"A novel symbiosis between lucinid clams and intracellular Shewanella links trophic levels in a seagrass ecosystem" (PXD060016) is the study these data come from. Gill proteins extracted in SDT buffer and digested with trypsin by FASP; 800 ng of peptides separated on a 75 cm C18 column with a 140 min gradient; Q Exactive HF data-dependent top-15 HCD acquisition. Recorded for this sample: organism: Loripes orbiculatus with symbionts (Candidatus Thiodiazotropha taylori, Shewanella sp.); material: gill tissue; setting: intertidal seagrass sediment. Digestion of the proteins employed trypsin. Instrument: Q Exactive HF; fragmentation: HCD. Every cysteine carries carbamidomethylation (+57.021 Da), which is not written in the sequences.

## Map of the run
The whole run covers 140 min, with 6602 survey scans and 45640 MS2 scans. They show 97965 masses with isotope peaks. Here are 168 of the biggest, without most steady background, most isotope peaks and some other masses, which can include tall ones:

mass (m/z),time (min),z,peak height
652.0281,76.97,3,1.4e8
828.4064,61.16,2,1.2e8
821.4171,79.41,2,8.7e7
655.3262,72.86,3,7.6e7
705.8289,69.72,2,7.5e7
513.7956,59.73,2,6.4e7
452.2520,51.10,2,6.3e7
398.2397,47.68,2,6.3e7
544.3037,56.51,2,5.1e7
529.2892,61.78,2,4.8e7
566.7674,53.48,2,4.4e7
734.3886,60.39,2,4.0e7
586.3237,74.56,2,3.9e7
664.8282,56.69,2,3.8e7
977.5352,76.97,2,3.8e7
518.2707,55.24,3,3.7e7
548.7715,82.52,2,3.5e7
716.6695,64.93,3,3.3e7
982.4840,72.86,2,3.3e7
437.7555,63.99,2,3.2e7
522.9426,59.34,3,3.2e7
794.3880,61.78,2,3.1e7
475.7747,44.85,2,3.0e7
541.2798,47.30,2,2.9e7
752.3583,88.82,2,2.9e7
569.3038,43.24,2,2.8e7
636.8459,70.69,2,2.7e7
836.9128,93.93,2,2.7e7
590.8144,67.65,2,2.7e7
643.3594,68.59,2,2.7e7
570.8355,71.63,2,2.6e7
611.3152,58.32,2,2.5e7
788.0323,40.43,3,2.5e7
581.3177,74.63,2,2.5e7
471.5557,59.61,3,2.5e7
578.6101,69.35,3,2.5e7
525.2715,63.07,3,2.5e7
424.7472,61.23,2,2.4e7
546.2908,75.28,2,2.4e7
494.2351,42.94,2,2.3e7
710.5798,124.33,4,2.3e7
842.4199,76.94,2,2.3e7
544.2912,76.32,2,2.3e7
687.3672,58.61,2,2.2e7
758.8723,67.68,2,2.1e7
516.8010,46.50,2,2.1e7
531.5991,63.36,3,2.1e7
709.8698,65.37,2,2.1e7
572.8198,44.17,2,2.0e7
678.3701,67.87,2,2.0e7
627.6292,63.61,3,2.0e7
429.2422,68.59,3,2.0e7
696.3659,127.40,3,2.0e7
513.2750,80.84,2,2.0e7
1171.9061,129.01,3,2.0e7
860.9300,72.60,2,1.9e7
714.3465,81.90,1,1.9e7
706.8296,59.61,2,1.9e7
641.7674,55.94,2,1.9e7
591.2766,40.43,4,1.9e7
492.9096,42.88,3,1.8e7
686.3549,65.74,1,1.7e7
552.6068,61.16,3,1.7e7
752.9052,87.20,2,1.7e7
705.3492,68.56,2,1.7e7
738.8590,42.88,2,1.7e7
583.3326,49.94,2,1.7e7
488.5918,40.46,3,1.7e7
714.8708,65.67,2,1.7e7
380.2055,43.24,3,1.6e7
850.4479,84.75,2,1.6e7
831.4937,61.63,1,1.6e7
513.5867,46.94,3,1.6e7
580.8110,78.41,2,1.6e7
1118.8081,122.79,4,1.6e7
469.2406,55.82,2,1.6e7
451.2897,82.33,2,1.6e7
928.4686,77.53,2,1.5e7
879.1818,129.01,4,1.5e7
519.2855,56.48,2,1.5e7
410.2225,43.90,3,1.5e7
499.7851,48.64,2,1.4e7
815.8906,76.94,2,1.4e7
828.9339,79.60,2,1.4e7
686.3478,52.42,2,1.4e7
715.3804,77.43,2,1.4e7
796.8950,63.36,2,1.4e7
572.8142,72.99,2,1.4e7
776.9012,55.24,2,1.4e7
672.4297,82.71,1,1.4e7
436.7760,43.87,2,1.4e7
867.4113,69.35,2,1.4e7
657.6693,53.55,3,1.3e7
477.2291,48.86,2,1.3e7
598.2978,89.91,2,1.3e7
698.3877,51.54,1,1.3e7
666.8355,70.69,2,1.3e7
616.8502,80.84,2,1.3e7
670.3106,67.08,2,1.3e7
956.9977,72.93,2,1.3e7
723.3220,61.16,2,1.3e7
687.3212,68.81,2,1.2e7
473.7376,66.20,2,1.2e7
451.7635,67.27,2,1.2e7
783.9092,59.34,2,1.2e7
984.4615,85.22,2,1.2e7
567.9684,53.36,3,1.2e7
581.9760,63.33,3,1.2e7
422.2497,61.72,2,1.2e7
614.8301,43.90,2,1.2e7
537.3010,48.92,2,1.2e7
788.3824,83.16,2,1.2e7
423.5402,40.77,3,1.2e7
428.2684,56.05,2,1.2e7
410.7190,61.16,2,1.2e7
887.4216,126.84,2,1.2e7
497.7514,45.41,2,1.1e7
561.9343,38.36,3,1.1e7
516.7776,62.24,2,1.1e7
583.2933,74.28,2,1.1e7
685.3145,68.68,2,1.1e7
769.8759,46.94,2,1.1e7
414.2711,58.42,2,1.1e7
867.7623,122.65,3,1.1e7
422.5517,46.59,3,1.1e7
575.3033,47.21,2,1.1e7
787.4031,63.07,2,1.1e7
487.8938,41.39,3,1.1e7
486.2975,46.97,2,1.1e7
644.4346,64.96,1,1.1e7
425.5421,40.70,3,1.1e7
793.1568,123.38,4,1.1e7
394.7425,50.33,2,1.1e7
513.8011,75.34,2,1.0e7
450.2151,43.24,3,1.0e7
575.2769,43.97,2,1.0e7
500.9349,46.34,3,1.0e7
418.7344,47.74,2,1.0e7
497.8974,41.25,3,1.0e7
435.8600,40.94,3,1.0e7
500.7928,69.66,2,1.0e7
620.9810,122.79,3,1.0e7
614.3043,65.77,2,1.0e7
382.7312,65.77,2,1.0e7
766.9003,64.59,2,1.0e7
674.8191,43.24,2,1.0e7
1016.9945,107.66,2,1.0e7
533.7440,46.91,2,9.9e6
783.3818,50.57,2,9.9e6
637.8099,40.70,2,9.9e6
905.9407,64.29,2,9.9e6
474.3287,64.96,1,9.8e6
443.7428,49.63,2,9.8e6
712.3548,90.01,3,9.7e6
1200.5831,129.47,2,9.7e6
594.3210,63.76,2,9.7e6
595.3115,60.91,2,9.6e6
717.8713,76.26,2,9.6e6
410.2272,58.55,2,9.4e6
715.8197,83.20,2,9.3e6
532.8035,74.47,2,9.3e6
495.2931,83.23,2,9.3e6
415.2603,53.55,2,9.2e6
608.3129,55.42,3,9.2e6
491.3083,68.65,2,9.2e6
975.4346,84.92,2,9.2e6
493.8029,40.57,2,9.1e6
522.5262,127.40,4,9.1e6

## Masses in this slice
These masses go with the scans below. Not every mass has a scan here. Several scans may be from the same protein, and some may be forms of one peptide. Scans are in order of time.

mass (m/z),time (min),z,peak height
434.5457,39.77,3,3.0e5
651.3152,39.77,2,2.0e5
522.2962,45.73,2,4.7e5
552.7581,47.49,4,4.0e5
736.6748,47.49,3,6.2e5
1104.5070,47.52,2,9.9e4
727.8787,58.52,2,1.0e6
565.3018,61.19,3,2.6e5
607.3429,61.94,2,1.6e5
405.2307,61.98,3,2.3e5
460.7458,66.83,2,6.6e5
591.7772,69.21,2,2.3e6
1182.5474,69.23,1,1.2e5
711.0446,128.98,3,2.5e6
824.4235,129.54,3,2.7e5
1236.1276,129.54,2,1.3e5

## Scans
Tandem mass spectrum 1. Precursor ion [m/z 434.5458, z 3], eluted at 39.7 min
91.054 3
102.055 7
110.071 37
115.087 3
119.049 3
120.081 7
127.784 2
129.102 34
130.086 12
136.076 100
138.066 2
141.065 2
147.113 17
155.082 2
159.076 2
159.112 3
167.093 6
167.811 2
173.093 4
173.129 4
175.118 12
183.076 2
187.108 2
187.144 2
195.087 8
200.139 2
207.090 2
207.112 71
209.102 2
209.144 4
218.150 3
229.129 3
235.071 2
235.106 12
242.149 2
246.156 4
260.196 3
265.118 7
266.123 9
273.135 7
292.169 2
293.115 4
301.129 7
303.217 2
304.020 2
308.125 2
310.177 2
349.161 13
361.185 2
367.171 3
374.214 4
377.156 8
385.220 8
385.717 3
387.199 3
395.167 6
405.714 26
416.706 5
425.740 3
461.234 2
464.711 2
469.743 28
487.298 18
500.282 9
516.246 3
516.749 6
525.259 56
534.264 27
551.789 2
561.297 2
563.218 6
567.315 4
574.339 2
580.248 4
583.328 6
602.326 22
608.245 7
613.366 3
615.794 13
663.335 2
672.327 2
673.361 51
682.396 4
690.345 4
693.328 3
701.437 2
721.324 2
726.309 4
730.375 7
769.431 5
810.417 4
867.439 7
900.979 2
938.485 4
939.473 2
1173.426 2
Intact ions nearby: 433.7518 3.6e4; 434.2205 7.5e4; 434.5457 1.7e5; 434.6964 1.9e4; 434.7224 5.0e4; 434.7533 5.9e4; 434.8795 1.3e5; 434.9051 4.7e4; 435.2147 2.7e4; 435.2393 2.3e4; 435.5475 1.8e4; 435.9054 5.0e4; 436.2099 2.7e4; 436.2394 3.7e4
Assignments: 175.118 = y1+, 246.156 = y2+, 374.214 = y3+, 487.298 = y4+, 602.326 = y5+, 673.361 = y6+, 810.417 = y7+, 405.714 = y7++, 867.439 = y8+, 938.485 = y9+, 469.743 = y9++, 534.264 = y10++, 615.794 = y11++, 235.106 = b2+, 464.711 = b9++, 229.129 = y2-NH3+, 461.234 = y9-NH3++, 525.259 = y10-H2O++, 207.112 = a2+, 167.093 = int. GH-CO, 195.087 = int. GH, 209.102 = int. HA, 242.149 = int. LQ, 265.118 = int. YE-CO, 266.123 = int. AGH, 293.115 = int. YE, 395.167 = int. EAGH, 102.055 = imm(E), 110.071 = imm(H), 136.076 = imm(Y)
Peptide: AYEAGHADLQAR 0.99
Protein: a variant or close relative of DNA-directed RNA polymerase subunit beta' (rpoC, A0A944M9I5, Candidatus Thiodiazotropha)

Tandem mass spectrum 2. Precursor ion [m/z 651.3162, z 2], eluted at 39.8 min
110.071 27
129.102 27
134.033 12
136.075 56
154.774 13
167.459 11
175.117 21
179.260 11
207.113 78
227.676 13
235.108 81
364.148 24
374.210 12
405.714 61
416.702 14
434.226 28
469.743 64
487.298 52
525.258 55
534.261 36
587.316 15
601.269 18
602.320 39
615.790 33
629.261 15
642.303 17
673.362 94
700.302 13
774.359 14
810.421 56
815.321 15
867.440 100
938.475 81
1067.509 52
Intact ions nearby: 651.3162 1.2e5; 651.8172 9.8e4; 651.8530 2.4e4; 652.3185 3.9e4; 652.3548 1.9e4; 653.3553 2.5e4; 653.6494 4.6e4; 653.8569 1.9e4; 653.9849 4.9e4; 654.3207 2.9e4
The same neutral mass as scan 1, at another charge and at about the same time. Recurring here: that scan's y6+, y7+, y7++, y8+, y9+, y9++, y10++ and y11++.
Assignments: 175.117 = y1+, 374.210 = y3+, 487.298 = y4+, 602.320 = y5+, 673.362 = y6+, 810.421 = y7+, 405.714 = y7++, 867.440 = y8+, 434.226 = y8++, 938.475 = y9+, 469.743 = y9++, 1067.509 = y10+, 534.261 = y10++, 615.790 = y11++, 235.108 = b2+, 364.148 = b3+, 629.261 = b6+, 700.302 = b7+, 815.321 = b8+, 525.258 = y10-H2O++, 207.113 = a2+, 601.269 = a6+, 642.303 = precursor-H2O++, 110.071 = imm(H), 136.075 = imm(Y)
Peptide: AYEAGHADLQAR 0.99
Protein: a variant or close relative of DNA-directed RNA polymerase subunit beta' (rpoC, A0A944M9I5, Candidatus Thiodiazotropha)

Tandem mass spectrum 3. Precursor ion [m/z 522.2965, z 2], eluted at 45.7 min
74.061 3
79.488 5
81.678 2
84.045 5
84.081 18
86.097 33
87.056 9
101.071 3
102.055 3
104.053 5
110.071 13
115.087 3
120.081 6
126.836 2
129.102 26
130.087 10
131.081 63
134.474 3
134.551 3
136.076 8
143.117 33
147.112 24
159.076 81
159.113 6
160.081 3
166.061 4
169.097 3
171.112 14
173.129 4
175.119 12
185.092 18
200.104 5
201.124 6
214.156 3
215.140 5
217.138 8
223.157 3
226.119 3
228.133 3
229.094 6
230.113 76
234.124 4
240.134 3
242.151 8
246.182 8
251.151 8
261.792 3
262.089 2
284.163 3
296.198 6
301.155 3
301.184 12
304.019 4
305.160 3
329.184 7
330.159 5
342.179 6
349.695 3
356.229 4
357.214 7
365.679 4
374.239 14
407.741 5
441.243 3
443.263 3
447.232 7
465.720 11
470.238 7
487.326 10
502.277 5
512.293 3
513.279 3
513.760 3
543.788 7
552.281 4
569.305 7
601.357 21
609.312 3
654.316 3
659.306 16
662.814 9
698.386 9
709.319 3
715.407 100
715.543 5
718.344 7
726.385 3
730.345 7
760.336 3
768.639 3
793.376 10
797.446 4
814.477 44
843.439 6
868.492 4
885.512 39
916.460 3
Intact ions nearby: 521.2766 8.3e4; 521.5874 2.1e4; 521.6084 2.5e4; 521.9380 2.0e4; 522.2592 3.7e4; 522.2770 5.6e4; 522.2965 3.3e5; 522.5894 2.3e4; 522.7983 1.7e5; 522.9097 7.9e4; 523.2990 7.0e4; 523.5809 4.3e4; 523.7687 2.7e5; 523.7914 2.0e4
Assignments: 147.112 = y1+, 246.182 = y2+, 374.239 = y3+, 487.326 = y4+, 601.357 = y5+, 301.184 = y5++, 715.407 = y6+, 814.477 = y7+, 407.741 = y7++, 885.512 = y8+, 443.263 = y8++, 159.076 = b2+, 230.113 = b3+, 329.184 = b4+, 129.102 = y1-H2O+, 130.087 = y1-NH3+, 356.229 = y3-H2O+, 357.214 = y3-NH3+, 698.386 = y6-NH3+, 349.695 = y6-NH3++, 797.446 = y7-NH3+, 868.492 = y8-NH3+, 131.081 = a2+, 143.117 = int. AV-CO, 171.112 = int. AV, 214.156 = int. IQ-CO, 228.133 = int. NI, 229.094 = int. NN, 242.151 = int. IQ, 441.243 = int. VNNI, 470.238 = int. NNIQ, 84.045 = imm(Q-NH3), 84.081 = imm(K-NH3), 86.097 = imm(L/I), 87.056 = imm(N), 101.071 = imm(Q), 160.081 = b2+ 13C
Peptide: SAAVNNIQVK 0.98
Protein: a variant or close relative of DNA-directed RNA polymerase subunit beta' (rpoC, A0A944M9I5, Candidatus Thiodiazotropha)

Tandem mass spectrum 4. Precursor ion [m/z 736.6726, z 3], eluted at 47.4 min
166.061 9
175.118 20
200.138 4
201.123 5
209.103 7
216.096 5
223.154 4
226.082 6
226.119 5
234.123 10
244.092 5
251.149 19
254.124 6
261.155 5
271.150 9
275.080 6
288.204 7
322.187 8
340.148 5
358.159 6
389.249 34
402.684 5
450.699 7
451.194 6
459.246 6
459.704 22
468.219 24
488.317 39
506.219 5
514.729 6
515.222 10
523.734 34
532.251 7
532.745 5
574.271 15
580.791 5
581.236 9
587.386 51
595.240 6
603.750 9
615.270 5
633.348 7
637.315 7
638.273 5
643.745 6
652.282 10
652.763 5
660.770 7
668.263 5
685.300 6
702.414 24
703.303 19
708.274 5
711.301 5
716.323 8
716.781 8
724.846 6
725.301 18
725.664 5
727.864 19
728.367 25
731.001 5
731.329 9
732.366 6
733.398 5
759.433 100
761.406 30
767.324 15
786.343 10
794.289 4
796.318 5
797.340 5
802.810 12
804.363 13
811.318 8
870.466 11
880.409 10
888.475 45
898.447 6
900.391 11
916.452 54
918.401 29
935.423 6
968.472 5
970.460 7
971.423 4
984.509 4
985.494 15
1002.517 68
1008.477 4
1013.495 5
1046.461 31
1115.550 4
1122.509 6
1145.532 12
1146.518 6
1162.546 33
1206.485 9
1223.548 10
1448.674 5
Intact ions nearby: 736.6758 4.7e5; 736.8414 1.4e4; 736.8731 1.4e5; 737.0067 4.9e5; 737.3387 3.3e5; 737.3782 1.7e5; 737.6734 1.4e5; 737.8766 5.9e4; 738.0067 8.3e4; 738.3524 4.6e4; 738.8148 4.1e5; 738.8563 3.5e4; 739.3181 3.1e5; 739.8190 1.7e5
Assignments: 175.118 = y1+, 288.204 = y2+, 389.249 = y3+, 488.317 = y4+, 587.386 = y5+, 702.414 = y6+, 759.433 = y7+, 888.475 = y8+, 1002.517 = y9+, 1162.546 = y10+, 251.149 = b2+, 322.187 = b3+, 459.246 = b4+, 574.271 = b5+, 804.363 = b7+, 402.684 = b7++, 918.401 = b8+, 459.704 = b8++, 1046.461 = b9+, 523.734 = b9++, 1206.485 = b10+, 603.750 = b10++, 660.770 = b11++, 811.318 = b14++, 870.466 = y8-H2O+, 984.509 = y9-H2O+, 985.494 = y9-NH3+, 1145.532 = y10-NH3+, 685.300 = b6-H2O+, 786.343 = b7-H2O+, 900.391 = b8-H2O+, 450.699 = b8-H2O++, 451.194 = b8-NH3++, 514.729 = b9-H2O++, 515.222 = b9-NH3++, 595.240 = b10-NH3++, 716.781 = b12-NH3++, 802.810 = b14-NH3++, 223.154 = a2+, 731.001 = precursor-NH3+++, 201.123 = int. VT, 209.103 = int. HA, 216.096 = int. TN, 226.082 = int. NE-H2O, 244.092 = int. NE, 275.080 = int. CN
Peptide: IHAHDETNQCNEGDVVTIR 0.99

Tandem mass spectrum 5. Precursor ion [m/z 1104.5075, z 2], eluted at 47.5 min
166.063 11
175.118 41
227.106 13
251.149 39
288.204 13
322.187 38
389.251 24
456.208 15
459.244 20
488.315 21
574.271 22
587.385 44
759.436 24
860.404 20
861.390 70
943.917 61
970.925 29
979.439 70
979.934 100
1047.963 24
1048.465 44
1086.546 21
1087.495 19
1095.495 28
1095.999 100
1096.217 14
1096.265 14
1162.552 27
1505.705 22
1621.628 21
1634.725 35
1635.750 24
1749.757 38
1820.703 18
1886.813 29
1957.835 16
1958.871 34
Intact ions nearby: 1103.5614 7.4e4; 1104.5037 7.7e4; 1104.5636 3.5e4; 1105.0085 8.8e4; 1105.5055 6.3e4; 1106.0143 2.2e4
The same neutral mass as scan 4, in a different charge state and at about the same time. Recurring here: scan 4's b5+, y1+, y2+, y3+, y4+, y5+, y7+ and y10+.
Assignments: 175.118 = y1+, 288.204 = y2+, 389.251 = y3+, 488.315 = y4+, 587.385 = y5+, 759.436 = y7+, 1162.552 = y10+, 1505.705 = y13+, 1634.725 = y14+, 1749.757 = y15+, 1886.813 = y16+, 943.917 = y16++, 1957.835 = y17+, 979.439 = y17++, 1047.963 = y18++, 251.149 = b2+, 322.187 = b3+, 459.244 = b4+, 574.271 = b5+, 1621.628 = b14+, 970.925 = y17-NH3++, 1095.495 = precursor-H2O++, 1095.999 = precursor-NH3++, 979.934 = y17++ 13C, 1048.465 = y18++ 13C
Peptide: IHAHDETNQCNEGDVVTIR 0.99

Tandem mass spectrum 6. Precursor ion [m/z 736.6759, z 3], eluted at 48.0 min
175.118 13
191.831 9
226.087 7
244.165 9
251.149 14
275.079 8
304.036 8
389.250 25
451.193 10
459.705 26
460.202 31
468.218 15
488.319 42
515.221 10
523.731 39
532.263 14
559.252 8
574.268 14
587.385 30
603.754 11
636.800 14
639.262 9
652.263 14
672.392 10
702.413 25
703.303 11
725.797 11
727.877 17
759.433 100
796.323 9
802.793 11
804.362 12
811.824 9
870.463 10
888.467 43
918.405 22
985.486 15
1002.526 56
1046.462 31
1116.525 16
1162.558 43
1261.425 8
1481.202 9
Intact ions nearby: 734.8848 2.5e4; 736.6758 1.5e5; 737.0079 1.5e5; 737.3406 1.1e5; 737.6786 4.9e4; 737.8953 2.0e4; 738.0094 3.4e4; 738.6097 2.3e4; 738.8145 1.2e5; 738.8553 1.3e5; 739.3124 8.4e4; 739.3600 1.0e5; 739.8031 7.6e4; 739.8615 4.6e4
The same neutral mass as scan 5, in a different charge state. Shared peaks include that scan's b2+, b5+, y1+, y3+, y4+, y5+, y7+ and y10+.
Assignments: 175.118 = y1+, 389.250 = y3+, 488.319 = y4+, 587.385 = y5+, 702.413 = y6+, 759.433 = y7+, 888.467 = y8+, 1002.526 = y9+, 1162.558 = y10+, 251.149 = b2+, 574.268 = b5+, 804.362 = b7+, 918.405 = b8+, 459.705 = b8++, 1046.462 = b9+, 523.731 = b9++, 603.754 = b10++, 870.463 = y8-H2O+, 985.486 = y9-NH3+, 636.800 = y11-H2O++, 451.193 = b8-NH3++, 515.221 = b9-NH3++, 652.263 = b11-NH3++, 275.079 = int. CN
Peptide: IHAHDETNQCNEGDVVTIR 0.99

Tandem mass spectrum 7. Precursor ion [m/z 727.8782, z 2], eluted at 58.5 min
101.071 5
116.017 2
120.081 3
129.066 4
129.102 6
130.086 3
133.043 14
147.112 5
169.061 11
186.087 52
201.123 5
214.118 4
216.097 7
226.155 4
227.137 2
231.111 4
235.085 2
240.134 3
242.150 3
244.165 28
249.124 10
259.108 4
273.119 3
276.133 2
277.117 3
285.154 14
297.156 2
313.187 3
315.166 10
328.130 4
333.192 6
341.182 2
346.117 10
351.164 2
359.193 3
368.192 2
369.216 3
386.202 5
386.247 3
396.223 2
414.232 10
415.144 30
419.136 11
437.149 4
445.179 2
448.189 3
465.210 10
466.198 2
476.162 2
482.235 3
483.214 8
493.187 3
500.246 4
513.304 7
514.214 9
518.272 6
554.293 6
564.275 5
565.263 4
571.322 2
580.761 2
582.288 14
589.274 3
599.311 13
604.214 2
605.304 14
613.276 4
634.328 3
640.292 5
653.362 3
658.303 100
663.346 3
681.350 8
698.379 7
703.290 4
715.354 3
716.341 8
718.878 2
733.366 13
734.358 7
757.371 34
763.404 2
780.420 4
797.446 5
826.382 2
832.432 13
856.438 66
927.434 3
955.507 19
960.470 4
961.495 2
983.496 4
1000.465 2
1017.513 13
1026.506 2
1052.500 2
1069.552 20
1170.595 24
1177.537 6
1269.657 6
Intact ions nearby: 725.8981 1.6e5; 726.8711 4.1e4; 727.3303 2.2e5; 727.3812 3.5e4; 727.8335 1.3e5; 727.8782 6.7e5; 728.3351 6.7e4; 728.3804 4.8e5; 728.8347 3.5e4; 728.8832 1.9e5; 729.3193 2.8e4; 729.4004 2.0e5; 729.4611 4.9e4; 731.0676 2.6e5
Assignments: 147.112 = y1+, 244.165 = y2+, 359.193 = y3+, 658.303 = y6+, 757.371 = y7+, 856.438 = y8+, 955.507 = y9+, 1069.552 = y10+, 1170.595 = y11+, 1269.657 = y12+, 186.087 = b2+, 285.154 = b3+, 386.202 = b4+, 500.246 = b5+, 599.311 = b6+, 698.379 = b7+, 797.446 = b8+, 129.102 = y1-H2O+, 130.086 = y1-NH3+, 226.155 = y2-H2O+, 227.137 = y2-NH3+, 341.182 = y3-H2O+, 640.292 = y6-H2O+, 169.061 = b2-NH3+, 368.192 = b4-H2O+, 482.235 = b5-H2O+, 483.214 = b5-NH3+, 582.288 = b6-NH3+, 681.350 = b7-NH3+, 780.420 = b8-NH3+, 571.322 = a6+, 201.123 = int. VT, 214.118 = int. NV, 216.097 = int. TN, 297.156 = int. VTN-H2O, 313.187 = int. NVV, 315.166 = int. VTN, 414.232 = int. VTNV, 415.144 = int. PSDD, 101.071 = imm(Q)
Peptide: GQVTNVVVPSDDPK 0.99
Protein: L-cysteine S-thiosulfotransferase subunit SoxA (soxA, A0A9E4N663, Candidatus Thiodiazotropha)

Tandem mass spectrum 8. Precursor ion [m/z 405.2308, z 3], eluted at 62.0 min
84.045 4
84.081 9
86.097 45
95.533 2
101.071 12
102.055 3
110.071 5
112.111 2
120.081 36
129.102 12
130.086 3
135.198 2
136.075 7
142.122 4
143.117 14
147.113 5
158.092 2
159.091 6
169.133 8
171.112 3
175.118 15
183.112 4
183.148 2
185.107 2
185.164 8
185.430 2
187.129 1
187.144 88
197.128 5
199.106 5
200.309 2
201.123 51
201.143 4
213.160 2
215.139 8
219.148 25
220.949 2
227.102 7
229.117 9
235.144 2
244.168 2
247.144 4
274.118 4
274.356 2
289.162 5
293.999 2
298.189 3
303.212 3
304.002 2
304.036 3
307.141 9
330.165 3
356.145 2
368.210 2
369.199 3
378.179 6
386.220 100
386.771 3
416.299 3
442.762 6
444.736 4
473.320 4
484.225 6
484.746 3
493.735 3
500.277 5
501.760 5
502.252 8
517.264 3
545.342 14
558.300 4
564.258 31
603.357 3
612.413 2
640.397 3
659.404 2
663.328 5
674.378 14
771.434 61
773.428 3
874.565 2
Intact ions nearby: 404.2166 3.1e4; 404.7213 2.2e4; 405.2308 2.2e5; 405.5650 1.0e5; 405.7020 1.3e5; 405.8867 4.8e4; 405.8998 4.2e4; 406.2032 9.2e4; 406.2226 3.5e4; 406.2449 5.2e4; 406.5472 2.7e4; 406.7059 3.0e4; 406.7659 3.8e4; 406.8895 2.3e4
Assignments: 175.118 = y1+, 303.212 = y2+, 416.299 = y3+, 545.342 = y4+, 674.378 = y5+, 771.434 = y6+, 386.220 = y6++, 442.762 = y7++, 500.277 = y8++, 215.139 = b2+, 330.165 = b3+, 158.092 = y1-NH3+, 197.128 = b2-H2O+, 187.144 = a2+, 199.106 = int. PE-CO, 201.123 = int. ID-CO, 227.102 = int. PE, 229.117 = int. ID, 356.145 = int. PEE, 84.045 = imm(E-H2O), 84.081 = imm(K-NH3), 86.097 = imm(L/I), 102.055 = imm(E)
Peptide: TIDIPEEIKR 0.99
Protein: DNA-directed RNA polymerase subunit beta' (rpoC, A0A944M9I5, Candidatus Thiodiazotropha)

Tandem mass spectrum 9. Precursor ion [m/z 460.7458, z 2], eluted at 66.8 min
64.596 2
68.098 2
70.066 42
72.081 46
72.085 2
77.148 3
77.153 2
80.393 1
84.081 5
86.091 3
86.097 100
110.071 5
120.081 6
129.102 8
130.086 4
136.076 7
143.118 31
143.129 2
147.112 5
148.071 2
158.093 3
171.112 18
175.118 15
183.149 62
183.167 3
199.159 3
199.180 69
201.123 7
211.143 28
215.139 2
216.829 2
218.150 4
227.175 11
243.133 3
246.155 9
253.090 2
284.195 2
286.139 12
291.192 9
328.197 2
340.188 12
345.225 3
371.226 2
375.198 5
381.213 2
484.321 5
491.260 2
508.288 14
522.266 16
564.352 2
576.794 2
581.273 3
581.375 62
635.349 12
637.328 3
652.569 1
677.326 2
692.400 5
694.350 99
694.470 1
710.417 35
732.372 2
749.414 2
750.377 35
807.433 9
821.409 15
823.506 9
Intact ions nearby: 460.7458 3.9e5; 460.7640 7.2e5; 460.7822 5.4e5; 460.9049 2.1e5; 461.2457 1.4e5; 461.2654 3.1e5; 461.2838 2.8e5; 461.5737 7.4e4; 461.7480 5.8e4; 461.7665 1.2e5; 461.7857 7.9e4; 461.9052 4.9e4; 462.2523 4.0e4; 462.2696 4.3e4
Assignments: 175.118 = y1+, 246.155 = y2+, 375.198 = y3+, 522.266 = y4+, 635.349 = y5+, 750.377 = y6+, 821.409 = y7+, 171.112 = b2+, 286.139 = b3+, 158.093 = y1-NH3+, 732.372 = y6-H2O+, 381.213 = b4-H2O+, 143.118 = a2+, 72.081 = imm(V), 86.097 = imm(L/I), 120.081 = imm(F)
Peptide: VADLFEAR 0.98
Protein: DNA-directed RNA polymerase subunit beta' (rpoC, A0A944M9I5, Candidatus Thiodiazotropha)

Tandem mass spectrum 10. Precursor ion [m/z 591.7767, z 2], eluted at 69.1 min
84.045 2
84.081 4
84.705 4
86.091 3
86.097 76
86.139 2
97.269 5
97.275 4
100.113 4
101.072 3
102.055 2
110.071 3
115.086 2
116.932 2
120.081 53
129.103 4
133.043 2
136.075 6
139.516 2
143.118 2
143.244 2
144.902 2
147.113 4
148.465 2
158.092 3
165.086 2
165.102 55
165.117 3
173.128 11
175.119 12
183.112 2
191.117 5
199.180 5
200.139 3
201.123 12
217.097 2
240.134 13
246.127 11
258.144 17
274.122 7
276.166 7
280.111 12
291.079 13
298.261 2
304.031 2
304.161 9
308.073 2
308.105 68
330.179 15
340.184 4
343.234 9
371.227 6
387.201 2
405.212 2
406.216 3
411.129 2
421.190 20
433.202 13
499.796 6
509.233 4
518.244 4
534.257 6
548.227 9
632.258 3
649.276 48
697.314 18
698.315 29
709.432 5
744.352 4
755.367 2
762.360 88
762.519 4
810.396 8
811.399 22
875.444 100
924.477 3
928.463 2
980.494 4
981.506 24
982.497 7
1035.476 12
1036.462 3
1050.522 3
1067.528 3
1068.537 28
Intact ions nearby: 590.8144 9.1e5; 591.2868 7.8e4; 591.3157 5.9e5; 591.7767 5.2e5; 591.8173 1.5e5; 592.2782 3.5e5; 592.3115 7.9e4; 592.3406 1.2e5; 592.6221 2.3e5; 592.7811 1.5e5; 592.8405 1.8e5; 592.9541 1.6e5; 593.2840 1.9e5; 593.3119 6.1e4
Assignments: 175.119 = y1+, 304.161 = y2+, 433.202 = y3+, 548.227 = y4+, 649.276 = y5+, 762.360 = y6+, 875.444 = y7+, 1035.476 = y8+, 518.244 = y8++, 308.105 = b2+, 421.190 = b3+, 158.092 = y1-NH3+, 744.352 = y6-H2O+, 509.233 = y8-H2O++, 280.111 = a2+, 246.127 = int. CI-CO, 274.122 = int. CI, 84.045 = imm(E-H2O), 86.097 = imm(L/I), 102.055 = imm(E), 120.081 = imm(F), 133.043 = imm(C(cam))
Peptide: FCIITDEER 0.99
Probable second peptide in the scan: ISGLIYEETR (2+, m/z 590.81): 201.123 = b2+, 258.144 = b3+, 276.166 = y2+, 371.227 = b4+, 697.314 = y5+, 810.396 = y6+, 1067.528 = y9+

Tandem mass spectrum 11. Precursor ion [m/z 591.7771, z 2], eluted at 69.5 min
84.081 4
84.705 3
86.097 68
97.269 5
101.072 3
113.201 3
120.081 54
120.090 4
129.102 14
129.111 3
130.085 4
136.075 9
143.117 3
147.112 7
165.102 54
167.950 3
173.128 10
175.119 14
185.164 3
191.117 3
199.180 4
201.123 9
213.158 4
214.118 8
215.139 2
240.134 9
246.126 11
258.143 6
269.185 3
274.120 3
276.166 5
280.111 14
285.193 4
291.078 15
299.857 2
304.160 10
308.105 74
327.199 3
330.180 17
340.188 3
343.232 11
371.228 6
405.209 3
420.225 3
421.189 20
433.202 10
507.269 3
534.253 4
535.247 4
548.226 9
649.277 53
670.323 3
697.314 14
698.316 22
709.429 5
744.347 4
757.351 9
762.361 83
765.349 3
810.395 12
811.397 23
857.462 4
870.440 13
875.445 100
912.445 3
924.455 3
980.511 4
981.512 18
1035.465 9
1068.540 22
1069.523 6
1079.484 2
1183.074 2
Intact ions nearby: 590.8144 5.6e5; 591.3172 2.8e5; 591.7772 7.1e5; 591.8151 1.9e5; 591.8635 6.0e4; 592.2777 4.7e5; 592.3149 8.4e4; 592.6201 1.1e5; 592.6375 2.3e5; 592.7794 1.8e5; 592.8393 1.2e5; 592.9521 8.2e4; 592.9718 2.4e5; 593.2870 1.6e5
The same precursor as scan 10 and at about the same time. Recurring here: that scan's y1+, y2+, y3+, y4+, y5+, y6+, y7+ and y8+.
Assignments: 175.119 = y1+, 304.160 = y2+, 433.202 = y3+, 548.226 = y4+, 649.277 = y5+, 762.361 = y6+, 875.445 = y7+, 1035.465 = y8+, 308.105 = b2+, 421.189 = b3+, 744.347 = y6-H2O+, 280.111 = a2+, 215.139 = int. IT, 246.126 = int. CI-CO, 274.120 = int. CI, 86.097 = imm(L/I), 120.081 = imm(F)
Peptide: FCIITDEER 0.99
Probable second peptide in the scan: ISGLIYEETR (2+, m/z 590.81): 201.123 = b2+, 258.143 = b3+, 276.166 = y2+, 371.228 = b4+, 405.209 = y3+, 534.253 = y4+, 697.314 = y5+, 810.395 = y6+

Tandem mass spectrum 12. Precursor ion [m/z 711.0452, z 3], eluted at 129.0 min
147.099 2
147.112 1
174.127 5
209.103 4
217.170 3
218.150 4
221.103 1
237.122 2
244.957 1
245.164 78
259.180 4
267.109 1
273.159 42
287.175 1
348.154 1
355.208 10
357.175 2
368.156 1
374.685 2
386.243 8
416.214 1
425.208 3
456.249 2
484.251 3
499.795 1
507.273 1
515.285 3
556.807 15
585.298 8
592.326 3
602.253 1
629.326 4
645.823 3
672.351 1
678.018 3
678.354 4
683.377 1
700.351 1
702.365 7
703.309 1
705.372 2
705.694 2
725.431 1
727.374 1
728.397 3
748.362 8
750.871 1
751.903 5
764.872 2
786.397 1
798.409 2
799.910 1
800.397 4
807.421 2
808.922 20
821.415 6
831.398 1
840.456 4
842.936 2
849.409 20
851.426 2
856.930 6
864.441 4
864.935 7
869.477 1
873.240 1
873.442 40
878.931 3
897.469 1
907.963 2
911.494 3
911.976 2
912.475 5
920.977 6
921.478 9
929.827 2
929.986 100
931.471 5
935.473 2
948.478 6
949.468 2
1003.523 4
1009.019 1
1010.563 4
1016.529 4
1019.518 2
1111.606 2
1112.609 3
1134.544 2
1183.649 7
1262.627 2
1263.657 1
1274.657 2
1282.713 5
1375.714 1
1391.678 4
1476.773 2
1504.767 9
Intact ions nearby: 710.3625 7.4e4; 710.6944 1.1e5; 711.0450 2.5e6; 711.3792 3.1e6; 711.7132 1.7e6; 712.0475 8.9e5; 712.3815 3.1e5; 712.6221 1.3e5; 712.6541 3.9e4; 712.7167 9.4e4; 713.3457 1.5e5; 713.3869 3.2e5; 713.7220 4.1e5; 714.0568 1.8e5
Assignments: 147.112 = y1+, 218.150 = y2+, 355.208 = y3+, 484.251 = y4+, 585.298 = y5+, 748.362 = y6+, 374.685 = y6++, 849.409 = y7+, 425.208 = y7++, 948.478 = y8+, 1019.518 = y9+, 1134.544 = y10+, 645.823 = y11++, 702.365 = y12++, 751.903 = y13++, 808.922 = y14++, 873.442 = y15++, 929.986 = y16++, 1003.523 = y17++, 273.159 = b2+, 386.243 = b3+, 515.285 = b4+, 629.326 = b5+, 728.397 = b6+, 1112.609 = b9+, 556.807 = b9++, 1183.649 = b10+, 592.326 = b10++, 1282.713 = b11+, 831.398 = y7-H2O+, 799.910 = y14-H2O++, 864.441 = y15-H2O++, 864.935 = y15-NH3++, 920.977 = y16-H2O++, 921.478 = y16-NH3++, 683.377 = b12-H2O++, 245.164 = a2+, 705.372 = precursor-NH3+++, 209.103 = int. HA, 267.109 = int. EH, 357.175 = int. LEN, 368.156 = int. TEH
Peptide: (+26.02)-VFLENVIRDAVTYTEHAK 0.80
Protein: Histone H4 (JAY77_15505, A0A9E4NLD1, Candidatus Thiodiazotropha), if the peptide is right

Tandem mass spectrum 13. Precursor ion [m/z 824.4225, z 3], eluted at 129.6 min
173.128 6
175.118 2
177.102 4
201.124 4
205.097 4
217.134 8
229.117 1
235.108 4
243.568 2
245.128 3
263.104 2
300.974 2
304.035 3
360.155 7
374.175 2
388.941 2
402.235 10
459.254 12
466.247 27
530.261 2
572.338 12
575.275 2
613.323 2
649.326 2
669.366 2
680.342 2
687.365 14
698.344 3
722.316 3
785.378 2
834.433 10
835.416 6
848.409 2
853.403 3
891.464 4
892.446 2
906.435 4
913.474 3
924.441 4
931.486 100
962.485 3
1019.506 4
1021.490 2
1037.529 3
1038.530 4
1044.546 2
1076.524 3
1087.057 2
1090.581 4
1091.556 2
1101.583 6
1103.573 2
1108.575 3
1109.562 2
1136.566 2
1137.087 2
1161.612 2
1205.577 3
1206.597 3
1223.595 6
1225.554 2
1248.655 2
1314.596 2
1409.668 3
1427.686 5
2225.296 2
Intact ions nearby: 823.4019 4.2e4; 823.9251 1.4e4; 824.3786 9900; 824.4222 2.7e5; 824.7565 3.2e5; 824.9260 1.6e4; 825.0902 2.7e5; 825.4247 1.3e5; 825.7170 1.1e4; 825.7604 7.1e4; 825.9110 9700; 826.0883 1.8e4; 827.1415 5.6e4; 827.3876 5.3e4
Assignments: 402.235 = y4+, 459.254 = y5+, 572.338 = y6+, 687.365 = y7+, 834.433 = y8+, 931.486 = y9+, 466.247 = y9++, 1101.583 = y11+, 1248.655 = y12+, 205.097 = b2+, 853.403 = b8+, 924.441 = b9+, 1037.529 = b10+, 1108.575 = b11+, 1223.595 = b12+, 1427.686 = b14+, 913.474 = y9-H2O+, 722.316 = b7-H2O+, 906.435 = b9-H2O+, 1019.506 = b10-H2O+, 1205.577 = b12-H2O+, 1409.668 = b14-H2O+, 177.102 = a2+, 201.124 = int. DL-CO, 217.134 = int. PF-CO, 229.117 = int. DL, 235.108 = int. DF-CO, 245.128 = int. PF, 263.104 = int. DF, 360.155 = int. PFD, 530.261 = int. PFDLG, 1038.530 = b10+ 13C
Peptide: GFFGTTEIALADFGIPFDLGPASK 0.99
Protein: YceI family protein (JAY77_21885, A0A9E4TUV3, Candidatus Thiodiazotropha)

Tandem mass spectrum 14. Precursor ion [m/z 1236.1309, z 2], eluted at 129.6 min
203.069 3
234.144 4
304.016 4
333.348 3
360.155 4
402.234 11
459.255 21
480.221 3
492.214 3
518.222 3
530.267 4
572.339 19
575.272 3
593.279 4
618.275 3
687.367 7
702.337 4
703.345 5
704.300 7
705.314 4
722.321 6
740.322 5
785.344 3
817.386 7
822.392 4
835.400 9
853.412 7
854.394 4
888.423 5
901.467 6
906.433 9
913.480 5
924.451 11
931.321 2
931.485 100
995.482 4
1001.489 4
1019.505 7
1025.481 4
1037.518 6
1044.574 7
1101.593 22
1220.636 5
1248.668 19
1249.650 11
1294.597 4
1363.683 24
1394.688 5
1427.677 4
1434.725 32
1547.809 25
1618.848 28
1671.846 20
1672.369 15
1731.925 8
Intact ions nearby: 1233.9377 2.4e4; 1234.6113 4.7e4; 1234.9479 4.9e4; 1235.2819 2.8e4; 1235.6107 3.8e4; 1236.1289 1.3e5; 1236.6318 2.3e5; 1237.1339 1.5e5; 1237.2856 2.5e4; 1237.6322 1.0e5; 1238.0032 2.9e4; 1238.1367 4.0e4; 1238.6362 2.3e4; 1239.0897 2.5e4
Same neutral mass as scan 13, in a different charge state and at about the same time. The peaks in common include that scan's b14+, y4+, y5+, y6+, y7+, y9+, y11+ and y12+.
Assignments: 234.144 = y2+, 402.234 = y4+, 459.255 = y5+, 572.339 = y6+, 687.367 = y7+, 931.485 = y9+, 1044.574 = y10+, 1101.593 = y11+, 1248.668 = y12+, 1363.683 = y13+, 1434.725 = y14+, 1547.809 = y15+, 1618.848 = y16+, 1731.925 = y17+, 740.322 = b7+, 853.412 = b8+, 924.451 = b9+, 1037.518 = b10+, 1427.677 = b14+, 913.480 = y9-H2O+, 593.279 = b6-H2O+, 722.321 = b7-H2O+, 835.400 = b8-H2O+, 906.433 = b9-H2O+, 360.155 = int. PFD
Peptide: GFFGTTEIALADFGIPFDLGPASK 0.99
Protein: YceI family protein (JAY77_21885, A0A9E4TUV3, Candidatus Thiodiazotropha)

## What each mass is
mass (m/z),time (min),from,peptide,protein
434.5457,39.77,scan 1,AYEAGHADLQAR,a variant or close relative of rpoC
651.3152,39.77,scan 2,AYEAGHADLQAR,a variant or close relative of rpoC
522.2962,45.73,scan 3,SAAVNNIQVK,a variant or close relative of rpoC
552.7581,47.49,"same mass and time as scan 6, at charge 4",IHAHDETNQCNEGDVVTIR,-
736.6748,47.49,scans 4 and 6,IHAHDETNQCNEGDVVTIR,-
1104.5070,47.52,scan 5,IHAHDETNQCNEGDVVTIR,-
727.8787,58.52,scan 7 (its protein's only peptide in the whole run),GQVTNVVVPSDDPK,soxA (rests on one peptide)
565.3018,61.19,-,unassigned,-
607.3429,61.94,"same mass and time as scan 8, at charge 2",TIDIPEEIKR,rpoC
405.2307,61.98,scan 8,TIDIPEEIKR,rpoC
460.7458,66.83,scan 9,VADLFEAR,rpoC
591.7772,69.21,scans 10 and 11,FCIITDEER,-
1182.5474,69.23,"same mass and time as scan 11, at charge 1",FCIITDEER,-
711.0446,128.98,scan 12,(+26.02)-VFLENVIRDAVTYTEHAK (uncertain),"Histone H4 (A0A9E4NLD1), if the peptide is right"
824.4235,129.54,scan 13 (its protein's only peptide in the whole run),GFFGTTEIALADFGIPFDLGPASK,YceI family protein (A0A9E4TUV3) (rests on one peptide)
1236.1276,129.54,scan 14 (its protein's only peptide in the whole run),GFFGTTEIALADFGIPFDLGPASK,YceI family protein (A0A9E4TUV3) (rests on one peptide)

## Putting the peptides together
- Scans 1, 2, 3, 8 and 9: 4 peptides of DNA-directed RNA polymerase subunit beta' (rpoC, A0A944M9I5, Candidatus Thiodiazotropha) or of its close relatives.